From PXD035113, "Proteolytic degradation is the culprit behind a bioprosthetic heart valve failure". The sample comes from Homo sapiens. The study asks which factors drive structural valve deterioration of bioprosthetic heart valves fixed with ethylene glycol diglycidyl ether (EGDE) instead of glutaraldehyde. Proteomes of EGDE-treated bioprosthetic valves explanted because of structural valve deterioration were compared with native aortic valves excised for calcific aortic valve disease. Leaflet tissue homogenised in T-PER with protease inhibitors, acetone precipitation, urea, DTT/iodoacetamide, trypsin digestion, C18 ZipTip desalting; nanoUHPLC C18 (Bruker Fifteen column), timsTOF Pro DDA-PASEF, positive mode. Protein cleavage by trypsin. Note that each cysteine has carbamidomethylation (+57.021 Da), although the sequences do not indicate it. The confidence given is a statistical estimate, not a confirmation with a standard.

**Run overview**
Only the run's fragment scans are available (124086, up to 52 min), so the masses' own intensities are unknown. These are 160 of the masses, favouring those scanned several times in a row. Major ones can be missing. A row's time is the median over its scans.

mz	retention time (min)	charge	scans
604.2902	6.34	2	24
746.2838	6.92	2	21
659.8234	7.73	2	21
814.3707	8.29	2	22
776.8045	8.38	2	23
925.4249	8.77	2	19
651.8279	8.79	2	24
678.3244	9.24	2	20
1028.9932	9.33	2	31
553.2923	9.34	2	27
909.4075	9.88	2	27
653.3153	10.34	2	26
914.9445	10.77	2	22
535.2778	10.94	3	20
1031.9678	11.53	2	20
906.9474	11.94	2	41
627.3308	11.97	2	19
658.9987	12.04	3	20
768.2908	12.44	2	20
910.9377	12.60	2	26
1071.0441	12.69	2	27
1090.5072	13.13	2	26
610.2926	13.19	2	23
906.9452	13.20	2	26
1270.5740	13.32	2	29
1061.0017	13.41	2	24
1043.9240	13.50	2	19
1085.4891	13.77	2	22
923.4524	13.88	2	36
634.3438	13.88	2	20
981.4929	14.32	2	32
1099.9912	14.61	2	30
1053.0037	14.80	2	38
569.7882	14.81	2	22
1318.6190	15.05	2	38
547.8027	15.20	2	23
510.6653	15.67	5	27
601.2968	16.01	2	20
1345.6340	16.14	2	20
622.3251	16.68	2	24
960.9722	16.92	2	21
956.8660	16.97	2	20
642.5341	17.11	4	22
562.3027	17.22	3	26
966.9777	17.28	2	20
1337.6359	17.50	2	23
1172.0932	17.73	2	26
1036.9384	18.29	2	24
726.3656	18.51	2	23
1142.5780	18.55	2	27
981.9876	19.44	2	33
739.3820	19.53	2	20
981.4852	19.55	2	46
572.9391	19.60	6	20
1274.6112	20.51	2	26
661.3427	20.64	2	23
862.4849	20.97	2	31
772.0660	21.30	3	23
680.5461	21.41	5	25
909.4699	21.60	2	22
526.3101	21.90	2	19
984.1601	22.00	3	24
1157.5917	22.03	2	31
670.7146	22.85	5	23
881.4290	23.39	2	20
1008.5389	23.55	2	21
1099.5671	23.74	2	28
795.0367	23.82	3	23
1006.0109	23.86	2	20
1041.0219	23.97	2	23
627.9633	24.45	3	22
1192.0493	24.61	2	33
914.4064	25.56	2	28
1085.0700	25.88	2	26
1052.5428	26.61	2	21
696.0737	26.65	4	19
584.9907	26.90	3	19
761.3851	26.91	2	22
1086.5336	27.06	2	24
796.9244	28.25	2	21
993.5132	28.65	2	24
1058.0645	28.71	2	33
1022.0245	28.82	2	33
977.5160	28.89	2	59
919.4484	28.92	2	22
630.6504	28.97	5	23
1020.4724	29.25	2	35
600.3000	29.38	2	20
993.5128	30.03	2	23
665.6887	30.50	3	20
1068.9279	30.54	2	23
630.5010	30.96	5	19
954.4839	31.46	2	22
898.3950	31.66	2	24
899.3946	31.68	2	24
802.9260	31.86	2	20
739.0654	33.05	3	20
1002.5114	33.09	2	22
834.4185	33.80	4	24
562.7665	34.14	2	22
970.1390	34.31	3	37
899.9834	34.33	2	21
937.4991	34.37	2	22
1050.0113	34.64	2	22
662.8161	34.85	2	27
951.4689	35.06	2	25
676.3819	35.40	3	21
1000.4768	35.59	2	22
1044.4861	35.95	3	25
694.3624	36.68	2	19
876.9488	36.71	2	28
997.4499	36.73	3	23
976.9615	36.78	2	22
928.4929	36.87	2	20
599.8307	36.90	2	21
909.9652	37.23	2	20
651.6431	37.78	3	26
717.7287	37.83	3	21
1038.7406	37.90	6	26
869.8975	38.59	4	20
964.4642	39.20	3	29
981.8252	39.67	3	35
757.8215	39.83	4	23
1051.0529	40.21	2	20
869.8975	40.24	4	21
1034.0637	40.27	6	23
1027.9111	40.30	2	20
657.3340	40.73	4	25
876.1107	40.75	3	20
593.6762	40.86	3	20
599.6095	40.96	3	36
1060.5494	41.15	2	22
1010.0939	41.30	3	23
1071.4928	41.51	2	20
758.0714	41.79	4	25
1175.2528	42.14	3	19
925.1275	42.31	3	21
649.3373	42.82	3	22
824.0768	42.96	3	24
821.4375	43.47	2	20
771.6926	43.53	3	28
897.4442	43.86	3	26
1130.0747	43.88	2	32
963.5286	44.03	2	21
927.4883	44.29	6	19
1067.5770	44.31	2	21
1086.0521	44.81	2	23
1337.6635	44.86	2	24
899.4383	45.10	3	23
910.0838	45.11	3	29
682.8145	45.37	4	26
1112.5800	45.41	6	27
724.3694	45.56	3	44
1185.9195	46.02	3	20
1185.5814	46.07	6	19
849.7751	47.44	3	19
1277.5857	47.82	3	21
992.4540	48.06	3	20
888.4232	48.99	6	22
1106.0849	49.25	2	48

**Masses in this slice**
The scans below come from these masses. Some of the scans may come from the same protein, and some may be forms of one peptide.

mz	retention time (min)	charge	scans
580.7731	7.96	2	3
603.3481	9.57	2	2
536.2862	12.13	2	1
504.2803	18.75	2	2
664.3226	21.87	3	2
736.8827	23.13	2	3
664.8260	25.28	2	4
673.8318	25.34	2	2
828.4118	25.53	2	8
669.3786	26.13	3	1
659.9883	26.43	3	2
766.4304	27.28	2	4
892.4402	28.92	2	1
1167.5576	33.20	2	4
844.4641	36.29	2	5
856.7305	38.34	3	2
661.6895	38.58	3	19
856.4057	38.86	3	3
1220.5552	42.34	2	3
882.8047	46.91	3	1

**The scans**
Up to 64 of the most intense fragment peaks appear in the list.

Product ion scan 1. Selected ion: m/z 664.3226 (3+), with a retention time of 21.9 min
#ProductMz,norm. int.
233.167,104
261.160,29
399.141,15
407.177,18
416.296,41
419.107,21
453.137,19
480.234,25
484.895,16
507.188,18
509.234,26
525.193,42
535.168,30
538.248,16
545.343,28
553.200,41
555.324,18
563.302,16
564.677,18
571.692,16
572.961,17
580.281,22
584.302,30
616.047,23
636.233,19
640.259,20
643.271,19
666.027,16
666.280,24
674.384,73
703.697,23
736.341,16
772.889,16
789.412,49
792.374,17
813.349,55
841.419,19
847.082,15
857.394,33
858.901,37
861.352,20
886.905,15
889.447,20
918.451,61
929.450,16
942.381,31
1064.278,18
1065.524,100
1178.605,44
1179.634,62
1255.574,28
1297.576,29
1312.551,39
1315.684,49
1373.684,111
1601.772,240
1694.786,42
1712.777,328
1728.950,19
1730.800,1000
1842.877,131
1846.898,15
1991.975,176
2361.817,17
Peak labels:
| m/z | ion |
|---|---|
| 233.167 | a2 |
| 261.160 | b2 |
| 407.177 | b8^2+ |
| 416.296 | y3 |
| 545.343 | y4 |
| 674.384 | y5 |
| 789.412 | y6 |
| 792.374 | y14-H2O^2+ |
| 813.349 | b8 |
| 857.394 | y15-NH3^2+ |
| 918.451 | y7 |
| 1065.524 | y8 |
| 1178.605 | y9 |
| 1315.684 | y10 |
| 1601.772 | y14 |
| 1712.777 | y15-H2O |
| 1730.800 | y15 |
Possible peptides:
  FIEGGDGHLFEDEEIKR (99%)
Source protein: Periostin (POSTN, Q15063)

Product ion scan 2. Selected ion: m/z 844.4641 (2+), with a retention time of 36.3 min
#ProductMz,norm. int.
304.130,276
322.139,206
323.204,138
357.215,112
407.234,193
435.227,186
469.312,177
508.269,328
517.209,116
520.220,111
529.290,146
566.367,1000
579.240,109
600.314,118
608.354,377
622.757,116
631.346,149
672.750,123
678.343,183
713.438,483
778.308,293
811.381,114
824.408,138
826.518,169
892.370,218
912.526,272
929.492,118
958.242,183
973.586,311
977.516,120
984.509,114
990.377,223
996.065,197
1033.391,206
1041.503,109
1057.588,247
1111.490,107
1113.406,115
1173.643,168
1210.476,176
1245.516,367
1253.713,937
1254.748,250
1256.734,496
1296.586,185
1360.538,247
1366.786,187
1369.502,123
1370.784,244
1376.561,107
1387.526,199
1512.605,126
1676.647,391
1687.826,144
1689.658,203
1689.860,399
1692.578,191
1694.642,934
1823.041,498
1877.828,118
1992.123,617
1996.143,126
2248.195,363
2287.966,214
Peak labels:
| m/z | ion |
|---|---|
| 304.130 | b3-H2O |
| 322.139 | b3 |
| 435.227 | b4 |
| 529.290 | y10^2+ |
| 631.346 | b6 |
| 1057.588 | y10 |
| 1253.713 | y12 |
| 1366.786 | y13 |
Possible peptides:
  GTYIPVPIVSELQSGK (60%)
Source protein: Coagulation factor XIII A chain (F13A1, P00488), if the peptide is right

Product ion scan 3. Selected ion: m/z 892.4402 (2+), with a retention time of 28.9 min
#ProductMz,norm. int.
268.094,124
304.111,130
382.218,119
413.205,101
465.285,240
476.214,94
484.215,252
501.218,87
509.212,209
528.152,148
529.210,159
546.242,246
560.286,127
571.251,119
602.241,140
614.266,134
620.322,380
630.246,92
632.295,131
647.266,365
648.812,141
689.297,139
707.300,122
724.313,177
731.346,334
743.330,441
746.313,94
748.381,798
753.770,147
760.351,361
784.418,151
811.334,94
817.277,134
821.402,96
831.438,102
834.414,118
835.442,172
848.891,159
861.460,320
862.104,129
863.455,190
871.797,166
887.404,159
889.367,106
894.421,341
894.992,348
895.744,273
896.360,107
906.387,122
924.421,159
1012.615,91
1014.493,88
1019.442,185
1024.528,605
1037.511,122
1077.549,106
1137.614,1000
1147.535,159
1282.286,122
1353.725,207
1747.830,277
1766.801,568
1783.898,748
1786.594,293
Peak labels:
| m/z | ion |
|---|---|
| 620.322 | y5 |
| 630.246 | b6-NH3 |
| 647.266 | b6 |
| 743.330 | b7-NH3 |
| 748.381 | y6 |
| 760.351 | b7 |
| 861.460 | y7 |
| 906.387 | b8-NH3 |
| 1024.528 | y8 |
| 1137.614 | y9 |
| 1147.535 | b10-NH3 |
Possible peptides:
  DN[Deamidated]SKNSLYLQMNSLR (55%)
  DNSKN[Deamidated]SLYLQMNSLR (10%)
The peaks do not settle the modification site.
Source protein: Immunoglobulin heavy variable 3-43D (IGHV3-43D, P0DP04) (or a close relative), if the peptide is right

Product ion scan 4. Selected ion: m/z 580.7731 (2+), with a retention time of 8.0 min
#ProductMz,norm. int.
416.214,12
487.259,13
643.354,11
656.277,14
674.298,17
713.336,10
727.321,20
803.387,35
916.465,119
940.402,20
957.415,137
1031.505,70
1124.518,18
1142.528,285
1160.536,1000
Peak labels:
| m/z | ion |
|---|---|
| 416.214 | y4 |
| 487.259 | y5 |
| 643.354 | y6 |
| 656.277 | b5-H2O |
| 674.298 | b5 |
| 727.321 | b6-H2O |
| 803.387 | y7 |
| 916.465 | y8 |
| 940.402 | b8-NH3 |
| 957.415 | b8 |
| 1031.505 | y9 |
| 1160.536 | prec |
Possible peptides:
  EDLCRAPDGK (99%)
Source protein: Complement C1q subcomponent subunit A (C1QA, P02745)

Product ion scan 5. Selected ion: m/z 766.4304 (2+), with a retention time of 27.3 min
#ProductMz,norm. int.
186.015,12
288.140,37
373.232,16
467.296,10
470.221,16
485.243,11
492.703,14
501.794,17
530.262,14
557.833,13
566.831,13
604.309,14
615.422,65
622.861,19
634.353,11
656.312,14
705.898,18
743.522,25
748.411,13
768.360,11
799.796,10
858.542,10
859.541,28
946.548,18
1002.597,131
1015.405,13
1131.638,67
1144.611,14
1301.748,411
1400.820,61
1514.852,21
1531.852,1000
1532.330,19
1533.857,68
Peak labels:
| m/z | ion |
|---|---|
| 288.140 | b3 |
| 501.794 | y9^2+ |
| 530.262 | b5 |
| 615.422 | y5 |
| 622.861 | y11^2+ |
| 656.312 | b7-H2O |
| 743.522 | y6 |
| 858.542 | y7 |
| 1002.597 | y9 |
| 1131.638 | y10 |
| 1301.748 | y12 |
| 1400.820 | y13 |
| 1531.852 | prec |
Possible peptides:
  MVGLEGSDKLTILR (99%)
Source protein: Ficolin-2 (FCN2, Q15485)

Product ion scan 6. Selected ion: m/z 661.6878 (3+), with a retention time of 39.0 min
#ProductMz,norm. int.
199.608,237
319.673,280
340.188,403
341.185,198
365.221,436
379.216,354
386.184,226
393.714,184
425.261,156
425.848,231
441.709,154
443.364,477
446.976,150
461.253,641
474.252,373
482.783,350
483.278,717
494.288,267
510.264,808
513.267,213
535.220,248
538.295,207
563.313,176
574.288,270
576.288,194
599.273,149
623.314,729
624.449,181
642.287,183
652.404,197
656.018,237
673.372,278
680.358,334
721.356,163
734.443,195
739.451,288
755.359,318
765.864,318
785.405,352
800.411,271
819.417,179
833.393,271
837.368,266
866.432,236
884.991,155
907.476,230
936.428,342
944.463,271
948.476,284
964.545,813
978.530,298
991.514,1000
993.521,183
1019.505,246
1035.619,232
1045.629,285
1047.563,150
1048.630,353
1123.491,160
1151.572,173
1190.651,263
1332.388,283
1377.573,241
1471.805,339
Peak labels: none made
Possible peptides: none found

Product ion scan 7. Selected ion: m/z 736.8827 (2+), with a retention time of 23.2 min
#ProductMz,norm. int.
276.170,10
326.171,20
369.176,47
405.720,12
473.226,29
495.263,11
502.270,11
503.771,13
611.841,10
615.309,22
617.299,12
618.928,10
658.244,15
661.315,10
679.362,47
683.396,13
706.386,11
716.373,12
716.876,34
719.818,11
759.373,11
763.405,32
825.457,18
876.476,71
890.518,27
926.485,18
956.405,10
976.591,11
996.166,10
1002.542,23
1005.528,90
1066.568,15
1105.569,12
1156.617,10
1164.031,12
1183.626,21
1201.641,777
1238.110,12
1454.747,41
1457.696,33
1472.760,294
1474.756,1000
Peak labels:
| m/z | ion |
|---|---|
| 276.170 | y2 |
| 326.171 | internal PVE |
| 369.176 | b4 |
| 473.226 | internal EITE |
| 679.362 | y12^2+ |
| 763.405 | y6 |
| 876.476 | y7 |
| 1005.528 | y8 |
| 1183.626 | y10-H2O |
| 1201.641 | y10 |
| 1472.760 | prec |
Possible peptides:
  DGVPVEITEKETR (99%)
Source protein: Periostin (POSTN, Q15063)

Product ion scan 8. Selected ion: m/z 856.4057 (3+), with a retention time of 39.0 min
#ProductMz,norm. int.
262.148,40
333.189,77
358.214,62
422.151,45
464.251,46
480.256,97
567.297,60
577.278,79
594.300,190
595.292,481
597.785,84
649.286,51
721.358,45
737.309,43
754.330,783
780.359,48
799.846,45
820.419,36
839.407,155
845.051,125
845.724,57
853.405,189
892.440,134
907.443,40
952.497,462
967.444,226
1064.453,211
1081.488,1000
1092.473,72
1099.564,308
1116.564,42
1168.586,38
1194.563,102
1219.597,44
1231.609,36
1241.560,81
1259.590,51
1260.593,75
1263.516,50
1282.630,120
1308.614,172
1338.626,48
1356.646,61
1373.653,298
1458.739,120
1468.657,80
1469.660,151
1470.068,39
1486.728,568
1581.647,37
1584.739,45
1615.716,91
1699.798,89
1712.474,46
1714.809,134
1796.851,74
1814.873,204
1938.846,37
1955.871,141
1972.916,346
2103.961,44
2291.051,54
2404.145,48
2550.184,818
Peak labels:
| m/z | ion |
|---|---|
| 262.148 | y2 |
| 333.189 | y3 |
| 358.214 | internal PFL |
| 422.151 | internal FCN |
| 464.251 | b4 |
| 480.256 | y4 |
| 567.297 | a5 |
| 577.278 | b5-H2O |
| 594.300 | y5 |
| 595.292 | b5 |
| 597.785 | y10^2+ |
| 737.309 | y6-NH3 |
| 754.330 | y6 |
| 799.846 | y13-NH3^2+ |
| 839.407 | b7 |
| 853.405 | y7 |
| 907.443 | b15^2+ |
| 952.497 | b8 |
| 967.444 | y8 |
| 1064.453 | y9-NH3 |
| 1081.488 | y9 |
| 1099.564 | b9 |
| 1194.563 | y10 |
| 1231.609 | a10 |
| 1259.590 | b10 |
| 1260.593 | b10 isotope |
| 1308.614 | y11 |
| 1373.653 | b11 |
| 1468.657 | y12 |
| 1486.728 | b12 |
| 1615.716 | y13 |
| 1714.809 | b14 |
| 1796.851 | b15-NH3 |
| 1972.916 | y16 |
| 2103.961 | y17 |
Possible peptides:
  KFSTMPFLFCNINNVCNFASR (99%)
Source protein: Collagen alpha-1(IV) chain (COL4A1, P02462)

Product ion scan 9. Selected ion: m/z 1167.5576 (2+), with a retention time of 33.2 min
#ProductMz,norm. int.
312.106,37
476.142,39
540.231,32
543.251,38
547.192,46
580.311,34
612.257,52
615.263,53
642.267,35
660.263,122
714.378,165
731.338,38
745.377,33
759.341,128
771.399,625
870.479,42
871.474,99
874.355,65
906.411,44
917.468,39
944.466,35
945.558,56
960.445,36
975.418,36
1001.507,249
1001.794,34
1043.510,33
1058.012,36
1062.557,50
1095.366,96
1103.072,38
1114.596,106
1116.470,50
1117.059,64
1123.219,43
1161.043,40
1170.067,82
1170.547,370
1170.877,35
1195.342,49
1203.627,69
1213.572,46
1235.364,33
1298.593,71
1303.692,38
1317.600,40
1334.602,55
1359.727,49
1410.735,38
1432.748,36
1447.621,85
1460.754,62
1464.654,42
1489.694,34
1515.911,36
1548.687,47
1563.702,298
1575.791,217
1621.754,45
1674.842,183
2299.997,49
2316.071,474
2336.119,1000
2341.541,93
Peak labels:
| m/z | ion |
|---|---|
| 476.142 | b4 |
| 547.192 | b5 |
| 642.267 | b6-H2O |
| 660.263 | b6 |
| 714.378 | y6 |
| 731.338 | a7 |
| 759.341 | b7 |
| 771.399 | y7 |
| 870.479 | y8 |
| 874.355 | b8 |
| 975.418 | b9 |
| 1001.507 | y9 |
| 1114.596 | y10 |
| 1460.754 | y14 |
| 1464.654 | b14 |
| 1563.702 | b15 |
| 1575.791 | y15 |
| 1674.842 | y16 |
Possible peptides:
  EGCEAIVDTGTSLMVGPVDEVR (98%)
Source protein: Cathepsin D (CTSD, P07339)

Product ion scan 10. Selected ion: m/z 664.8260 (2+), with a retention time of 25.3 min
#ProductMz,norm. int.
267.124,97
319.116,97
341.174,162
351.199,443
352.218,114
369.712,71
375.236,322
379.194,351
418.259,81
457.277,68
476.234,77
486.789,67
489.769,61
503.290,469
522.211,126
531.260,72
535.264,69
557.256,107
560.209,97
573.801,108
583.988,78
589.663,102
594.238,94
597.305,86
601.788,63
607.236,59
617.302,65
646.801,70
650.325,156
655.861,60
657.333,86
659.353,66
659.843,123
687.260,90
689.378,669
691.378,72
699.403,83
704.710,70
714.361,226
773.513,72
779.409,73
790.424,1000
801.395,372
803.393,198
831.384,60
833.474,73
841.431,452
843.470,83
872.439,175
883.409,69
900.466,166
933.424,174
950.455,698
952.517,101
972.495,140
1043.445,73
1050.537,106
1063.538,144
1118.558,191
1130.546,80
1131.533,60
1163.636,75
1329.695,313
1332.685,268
Peak labels:
| m/z | ion |
|---|---|
| 375.236 | y3 |
| 379.194 | b4 |
| 503.290 | y4 |
| 689.378 | y5 |
| 790.424 | y6 |
| 933.424 | y7-NH3 |
| 950.455 | y7 |
| 1063.538 | y8 |
Possible peptides:
  [Glu->pyro-Glu]-EPGLCTWQSLR (70%)
Source protein: Metalloproteinase inhibitor 1 (TIMP1, P01033), if the peptide is right

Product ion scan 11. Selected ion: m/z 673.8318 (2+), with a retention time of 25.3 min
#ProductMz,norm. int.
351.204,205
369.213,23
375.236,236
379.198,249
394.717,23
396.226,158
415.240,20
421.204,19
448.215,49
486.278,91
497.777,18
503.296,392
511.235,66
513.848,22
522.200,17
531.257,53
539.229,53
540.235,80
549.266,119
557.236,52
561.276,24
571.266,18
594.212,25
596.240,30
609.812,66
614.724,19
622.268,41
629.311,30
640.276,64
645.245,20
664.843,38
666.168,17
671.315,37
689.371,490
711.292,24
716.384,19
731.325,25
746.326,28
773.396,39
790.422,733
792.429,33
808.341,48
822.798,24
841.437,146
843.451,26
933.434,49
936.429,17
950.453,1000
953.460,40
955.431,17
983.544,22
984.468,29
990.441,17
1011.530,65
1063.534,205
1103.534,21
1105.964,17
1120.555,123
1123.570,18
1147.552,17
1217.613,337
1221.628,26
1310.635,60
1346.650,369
Peak labels:
| m/z | ion |
|---|---|
| 375.236 | y3 |
| 379.198 | b4-H2O |
| 503.296 | y4 |
| 539.229 | b5-H2O |
| 557.236 | b5 |
| 640.276 | b6-H2O |
| 689.371 | y5 |
| 773.396 | y6-NH3 |
| 790.422 | y6 |
| 933.434 | y7-NH3 |
| 950.453 | y7 |
| 1063.534 | y8 |
| 1103.534 | y9-NH3 |
| 1120.555 | y9 |
| 1217.613 | y10 |
| 1346.650 | prec |
Possible peptides:
  EPGLCTWQSLR (99%)
Source protein: Metalloproteinase inhibitor 1 (TIMP1, P01033)

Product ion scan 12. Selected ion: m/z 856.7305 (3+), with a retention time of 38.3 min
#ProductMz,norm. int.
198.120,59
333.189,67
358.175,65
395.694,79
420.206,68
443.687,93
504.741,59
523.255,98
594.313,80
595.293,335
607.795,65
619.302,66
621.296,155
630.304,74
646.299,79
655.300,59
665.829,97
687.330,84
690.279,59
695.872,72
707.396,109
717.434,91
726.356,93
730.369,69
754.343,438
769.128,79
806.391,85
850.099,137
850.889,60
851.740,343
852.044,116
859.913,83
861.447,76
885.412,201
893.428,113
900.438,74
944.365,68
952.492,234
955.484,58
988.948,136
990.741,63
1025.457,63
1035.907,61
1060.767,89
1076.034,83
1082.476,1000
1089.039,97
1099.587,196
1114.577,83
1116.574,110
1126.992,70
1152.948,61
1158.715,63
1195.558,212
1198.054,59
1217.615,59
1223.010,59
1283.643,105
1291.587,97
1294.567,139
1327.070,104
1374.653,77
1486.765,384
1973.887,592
Compared with scan 8, the neutral mass is about 0.97 Da heavier. Recurring here: that scan's b5, b8, y3 and y6. Moved by the same mass: that scan's y9 to 1082.476, y10 to 1195.558, y16 to 1973.887.
Peak labels:
| m/z | ion |
|---|---|
| 333.189 | y3 |
| 420.206 | b7^2+ |
| 595.293 | b5 |
| 621.296 | b10-H2O^2+ |
| 630.304 | b10^2+ |
| 646.299 | y11-H2O^2+ |
| 655.300 | y11^2+ |
| 687.330 | b11^2+ |
| 754.343 | y6 |
| 952.492 | b8 |
| 1082.476 | y9 |
| 1195.558 | y10 |
| 1291.587 | y11-H2O |
| 1973.887 | y16 |
Possible peptides:
  KFSTMPFLFCNIN[Deamidated]NVCNFASR (55%)
  KFSTMPFLFCNINN[Deamidated]VCNFASR (20%)
The peaks do not settle the modification site.
Source protein: Collagen alpha-1(IV) chain (COL4A1, P02462), if the peptide is right

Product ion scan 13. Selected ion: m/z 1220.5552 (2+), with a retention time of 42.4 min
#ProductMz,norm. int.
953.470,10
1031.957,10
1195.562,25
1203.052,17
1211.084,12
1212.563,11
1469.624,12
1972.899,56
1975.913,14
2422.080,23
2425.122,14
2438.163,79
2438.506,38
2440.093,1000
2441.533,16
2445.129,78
Peak labels:
| m/z | ion |
|---|---|
| 953.470 | b8-H2O |
| 1195.562 | y10 |
| 1469.624 | y12 |
| 2440.093 | prec |
Possible peptides:
  FSTMPFLFCNINN[Deamidated]VCNFASR (15%)
  FSTMPFLFCNINNVCN[Deamidated]FASR (15%)
  FSTMPFLFCNIN[Deamidated]NVCNFASR (10%)
  FSTMPFLFCNINNVCNFASR with an M+1 precursor (10%)
Source protein: Collagen alpha-1(IV) chain (COL4A1, P02462), if the peptide is right

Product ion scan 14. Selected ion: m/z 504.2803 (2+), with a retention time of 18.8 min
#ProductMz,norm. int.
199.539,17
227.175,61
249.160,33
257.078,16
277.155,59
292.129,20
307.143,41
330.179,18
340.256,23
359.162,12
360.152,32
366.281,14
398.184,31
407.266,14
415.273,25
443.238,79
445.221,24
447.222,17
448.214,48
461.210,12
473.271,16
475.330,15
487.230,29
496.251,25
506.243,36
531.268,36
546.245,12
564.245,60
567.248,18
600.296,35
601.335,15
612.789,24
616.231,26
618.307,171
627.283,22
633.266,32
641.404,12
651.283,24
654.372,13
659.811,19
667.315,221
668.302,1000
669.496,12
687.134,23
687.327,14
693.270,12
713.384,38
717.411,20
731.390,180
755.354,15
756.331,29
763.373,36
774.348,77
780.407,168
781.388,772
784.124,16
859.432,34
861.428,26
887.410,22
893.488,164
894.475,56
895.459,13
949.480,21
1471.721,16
Peak labels:
| m/z | ion |
|---|---|
| 227.175 | b2 |
| 249.160 | internal IY-CO |
| 277.155 | internal IY |
| 292.129 | internal YGA |
| 340.256 | b3 |
| 359.162 | y3-H2O |
| 360.152 | y3-NH3 |
| 448.214 | y4 |
| 487.230 | y5-H2O |
| 651.283 | y6-NH3 |
| 668.302 | y6 |
| 763.373 | y7-H2O |
| 781.388 | y7 |
| 894.475 | y8 |
Possible peptides:
  LLIYGASN[Deamidated]R (95%)

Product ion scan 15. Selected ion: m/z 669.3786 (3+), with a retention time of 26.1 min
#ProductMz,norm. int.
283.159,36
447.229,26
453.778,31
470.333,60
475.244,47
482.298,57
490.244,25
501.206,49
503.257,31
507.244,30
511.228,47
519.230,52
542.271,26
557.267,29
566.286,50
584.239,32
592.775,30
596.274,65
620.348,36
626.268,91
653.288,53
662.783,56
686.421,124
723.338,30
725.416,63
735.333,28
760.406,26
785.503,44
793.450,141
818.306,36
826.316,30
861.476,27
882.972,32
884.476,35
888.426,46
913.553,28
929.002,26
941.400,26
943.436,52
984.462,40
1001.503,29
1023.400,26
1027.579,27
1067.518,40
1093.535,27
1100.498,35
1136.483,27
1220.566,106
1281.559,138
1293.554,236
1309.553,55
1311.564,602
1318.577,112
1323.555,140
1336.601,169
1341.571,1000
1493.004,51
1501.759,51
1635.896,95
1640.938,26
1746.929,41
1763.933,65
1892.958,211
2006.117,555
Peak labels:
| m/z | ion |
|---|---|
| 453.778 | y8^2+ |
| 470.333 | y4 |
| 725.416 | y13^2+ |
| 793.450 | y7 |
| 882.972 | y16^2+ |
| 1001.503 | b9 |
| 1635.896 | y15 |
| 1746.929 | b16 |
| 2006.117 | prec |
Possible peptides:
  IKEGETITEVIHGEPIIK (75%)
Source protein: Periostin (POSTN, Q15063), if the peptide is right

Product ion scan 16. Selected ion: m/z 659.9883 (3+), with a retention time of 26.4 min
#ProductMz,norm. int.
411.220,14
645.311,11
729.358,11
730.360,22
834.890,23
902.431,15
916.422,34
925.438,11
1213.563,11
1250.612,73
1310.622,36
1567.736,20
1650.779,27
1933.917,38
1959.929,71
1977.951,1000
Peak labels:
| m/z | ion |
|---|---|
| 411.220 | y3 |
| 729.358 | b7 |
| 834.890 | b14^2+ |
| 902.431 | y15-H2O^2+ |
| 916.422 | b15^2+ |
| 1310.622 | b11 |
| 1567.736 | b13 |
| 1650.779 | b14-H2O |
| 1977.951 | prec |
Possible peptides:
  RVDGSVDFYRDWATYK (90%)
Source protein: Ficolin-2 (FCN2, Q15485)

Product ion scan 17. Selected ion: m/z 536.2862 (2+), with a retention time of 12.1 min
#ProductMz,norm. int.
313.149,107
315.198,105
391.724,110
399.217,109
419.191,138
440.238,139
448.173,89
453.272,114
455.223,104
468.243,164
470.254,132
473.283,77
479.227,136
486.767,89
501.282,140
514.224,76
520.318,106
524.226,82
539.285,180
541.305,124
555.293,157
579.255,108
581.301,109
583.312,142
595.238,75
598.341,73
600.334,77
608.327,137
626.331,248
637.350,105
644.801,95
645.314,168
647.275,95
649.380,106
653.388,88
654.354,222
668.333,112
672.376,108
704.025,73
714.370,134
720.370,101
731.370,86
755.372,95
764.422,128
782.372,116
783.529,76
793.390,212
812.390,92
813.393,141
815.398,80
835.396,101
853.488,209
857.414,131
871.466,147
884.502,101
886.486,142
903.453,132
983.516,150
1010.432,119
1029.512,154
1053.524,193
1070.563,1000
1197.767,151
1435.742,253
Peak labels:
| m/z | ion |
|---|---|
| 313.149 | b3 |
| 479.227 | b5-H2O |
| 886.486 | y8 |
| 983.516 | y9 |
| 1070.563 | prec |
Possible peptides:
  SPQPSPSSRK with an M+1 precursor (50%)
  VATAMPPGTAR (20%)
More than one peptide fits the precursor and some of the fragments.
Source protein: FERM, ARHGEF and pleckstrin domain-containing protein 2 (FARP2, O94887), if the peptide is right

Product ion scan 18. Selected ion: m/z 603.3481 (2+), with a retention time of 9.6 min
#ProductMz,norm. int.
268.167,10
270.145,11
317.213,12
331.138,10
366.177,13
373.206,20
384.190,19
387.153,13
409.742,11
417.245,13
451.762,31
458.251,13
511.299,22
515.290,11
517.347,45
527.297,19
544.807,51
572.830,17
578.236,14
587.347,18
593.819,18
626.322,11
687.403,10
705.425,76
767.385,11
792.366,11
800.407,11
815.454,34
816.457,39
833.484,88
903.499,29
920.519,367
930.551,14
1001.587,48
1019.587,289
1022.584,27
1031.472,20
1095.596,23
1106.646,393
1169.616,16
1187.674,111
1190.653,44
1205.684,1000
Peak labels:
| m/z | ion |
|---|---|
| 268.167 | b3-H2O |
| 373.206 | b4 |
| 417.245 | y7^2+ |
| 451.762 | y8-H2O^2+ |
| 517.347 | y4 |
| 544.807 | y10-H2O^2+ |
| 587.347 | y5-NH3 |
| 705.425 | y6 |
| 800.407 | b8-NH3 |
| 816.457 | y7-NH3 |
| 833.484 | y7 |
| 903.499 | y8-NH3 |
| 920.519 | y8 |
| 1001.587 | y9-H2O |
| 1019.587 | y9 |
| 1205.684 | prec |
Possible peptides:
  VSVSQTSKLTR (99%)
Source protein: Coagulation factor IX (F9, P00740)

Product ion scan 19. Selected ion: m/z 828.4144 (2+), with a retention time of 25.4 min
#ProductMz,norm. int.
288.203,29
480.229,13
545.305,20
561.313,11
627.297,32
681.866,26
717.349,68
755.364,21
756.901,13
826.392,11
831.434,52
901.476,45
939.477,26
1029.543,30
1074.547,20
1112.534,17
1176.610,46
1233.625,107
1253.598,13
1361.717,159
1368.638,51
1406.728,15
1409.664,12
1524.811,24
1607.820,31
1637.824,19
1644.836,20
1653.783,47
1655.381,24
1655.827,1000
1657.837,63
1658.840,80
Peak labels:
| m/z | ion |
|---|---|
| 288.203 | y2 |
| 480.229 | b4 |
| 545.305 | y5 |
| 627.297 | b5 |
| 717.349 | y7 |
| 755.364 | b6 |
| 826.392 | b7 |
| 901.476 | y9 |
| 939.477 | b8 |
| 1029.543 | y10 |
| 1176.610 | y11 |
| 1233.625 | y12 |
| 1253.598 | b12 |
| 1361.717 | y13 |
| 1368.638 | b13 |
| 1655.827 | prec |
Possible peptides:
  MYKGFQALGDAADIR (99%)
Source protein: Metalloproteinase inhibitor 1 (TIMP1, P01033)

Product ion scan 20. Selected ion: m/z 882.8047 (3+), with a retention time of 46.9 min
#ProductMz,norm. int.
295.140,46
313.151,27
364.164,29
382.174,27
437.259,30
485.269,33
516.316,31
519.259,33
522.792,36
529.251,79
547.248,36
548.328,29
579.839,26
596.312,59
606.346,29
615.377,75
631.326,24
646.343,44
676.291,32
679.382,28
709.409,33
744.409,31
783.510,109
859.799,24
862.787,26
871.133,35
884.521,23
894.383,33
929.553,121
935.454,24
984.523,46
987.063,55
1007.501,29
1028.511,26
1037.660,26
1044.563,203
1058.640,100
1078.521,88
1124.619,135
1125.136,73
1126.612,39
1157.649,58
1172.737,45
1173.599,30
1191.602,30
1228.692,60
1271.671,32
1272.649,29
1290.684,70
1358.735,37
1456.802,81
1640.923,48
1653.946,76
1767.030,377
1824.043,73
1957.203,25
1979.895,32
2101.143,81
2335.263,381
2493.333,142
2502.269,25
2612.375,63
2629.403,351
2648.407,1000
Peak labels:
| m/z | ion |
|---|---|
| 295.140 | b4-H2O |
| 313.151 | b4 |
| 382.174 | b5-H2O |
| 516.316 | y5 |
| 519.259 | a6 |
| 529.251 | b6-H2O |
| 547.248 | b6 |
| 615.377 | y6 |
| 676.291 | b7 |
| 894.383 | b9 |
| 929.553 | y9 |
| 1007.501 | b10 |
| 1078.521 | b11 |
| 1173.599 | b12-H2O |
| 1191.602 | b12 |
| 1272.649 | b13-H2O |
| 1290.684 | b13 |
| 1824.043 | y18 |
Possible peptides:
  GPGTSFEFALAIVEALNGKEVAAQVK (90%)
Source protein: Parkinson disease protein 7 (PARK7, Q99497)

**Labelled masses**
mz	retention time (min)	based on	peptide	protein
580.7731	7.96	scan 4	EDLCRAPDGK	C1QA
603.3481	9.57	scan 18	VSVSQTSKLTR	F9
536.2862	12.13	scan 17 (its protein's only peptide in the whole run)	SPQPSPSSRK with an M+1 precursor (only a guess)	FARP2, if the peptide is right (rests on one peptide)
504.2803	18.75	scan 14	LLIYGASN[Deamidated]R	-
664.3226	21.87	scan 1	FIEGGDGHLFEDEEIKR	POSTN
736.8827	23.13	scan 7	DGVPVEITEKETR	POSTN
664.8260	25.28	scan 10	[Glu->pyro-Glu]-EPGLCTWQSLR (uncertain)	TIMP1, if the peptide is right
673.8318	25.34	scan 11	EPGLCTWQSLR	TIMP1
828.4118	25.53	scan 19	MYKGFQALGDAADIR	TIMP1
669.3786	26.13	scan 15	IKEGETITEVIHGEPIIK (uncertain)	POSTN, if the peptide is right
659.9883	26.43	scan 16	RVDGSVDFYRDWATYK	FCN2
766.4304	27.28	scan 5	MVGLEGSDKLTILR	FCN2
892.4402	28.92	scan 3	DN[Deamidated]SKNSLYLQMNSLR (uncertain)	IGHV3-43D (or a close relative), if the peptide is right
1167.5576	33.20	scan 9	EGCEAIVDTGTSLMVGPVDEVR	CTSD
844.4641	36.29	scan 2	GTYIPVPIVSELQSGK (uncertain)	F13A1, if the peptide is right
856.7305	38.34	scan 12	KFSTMPFLFCNIN[Deamidated]NVCNFASR (uncertain)	COL4A1, if the peptide is right
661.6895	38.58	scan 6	not assigned	-
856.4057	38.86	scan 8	KFSTMPFLFCNINNVCNFASR	COL4A1
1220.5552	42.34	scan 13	FSTMPFLFCNINN[Deamidated]VCNFASR (only a guess)	COL4A1, if the peptide is right
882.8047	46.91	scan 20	GPGTSFEFALAIVEALNGKEVAAQVK	PARK7

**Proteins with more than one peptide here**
- Scans 1 and 7: 2 peptides of Periostin (POSTN, Q15063). These scans cover residues 738-750 and 790-806 of its 836 residues. Scan 15 may belong here too.
- Scans 5 and 16: 2 peptides of Ficolin-2 (FCN2, Q15485). These scans cover residues 37-50 and 148-163 of its 313 residues.
- Scans 11 and 19: 2 peptides of Metalloproteinase inhibitor 1 (TIMP1, P01033). These scans cover residues 68-82 and 193-203 of its 207 residues. Scan 10 may belong here too.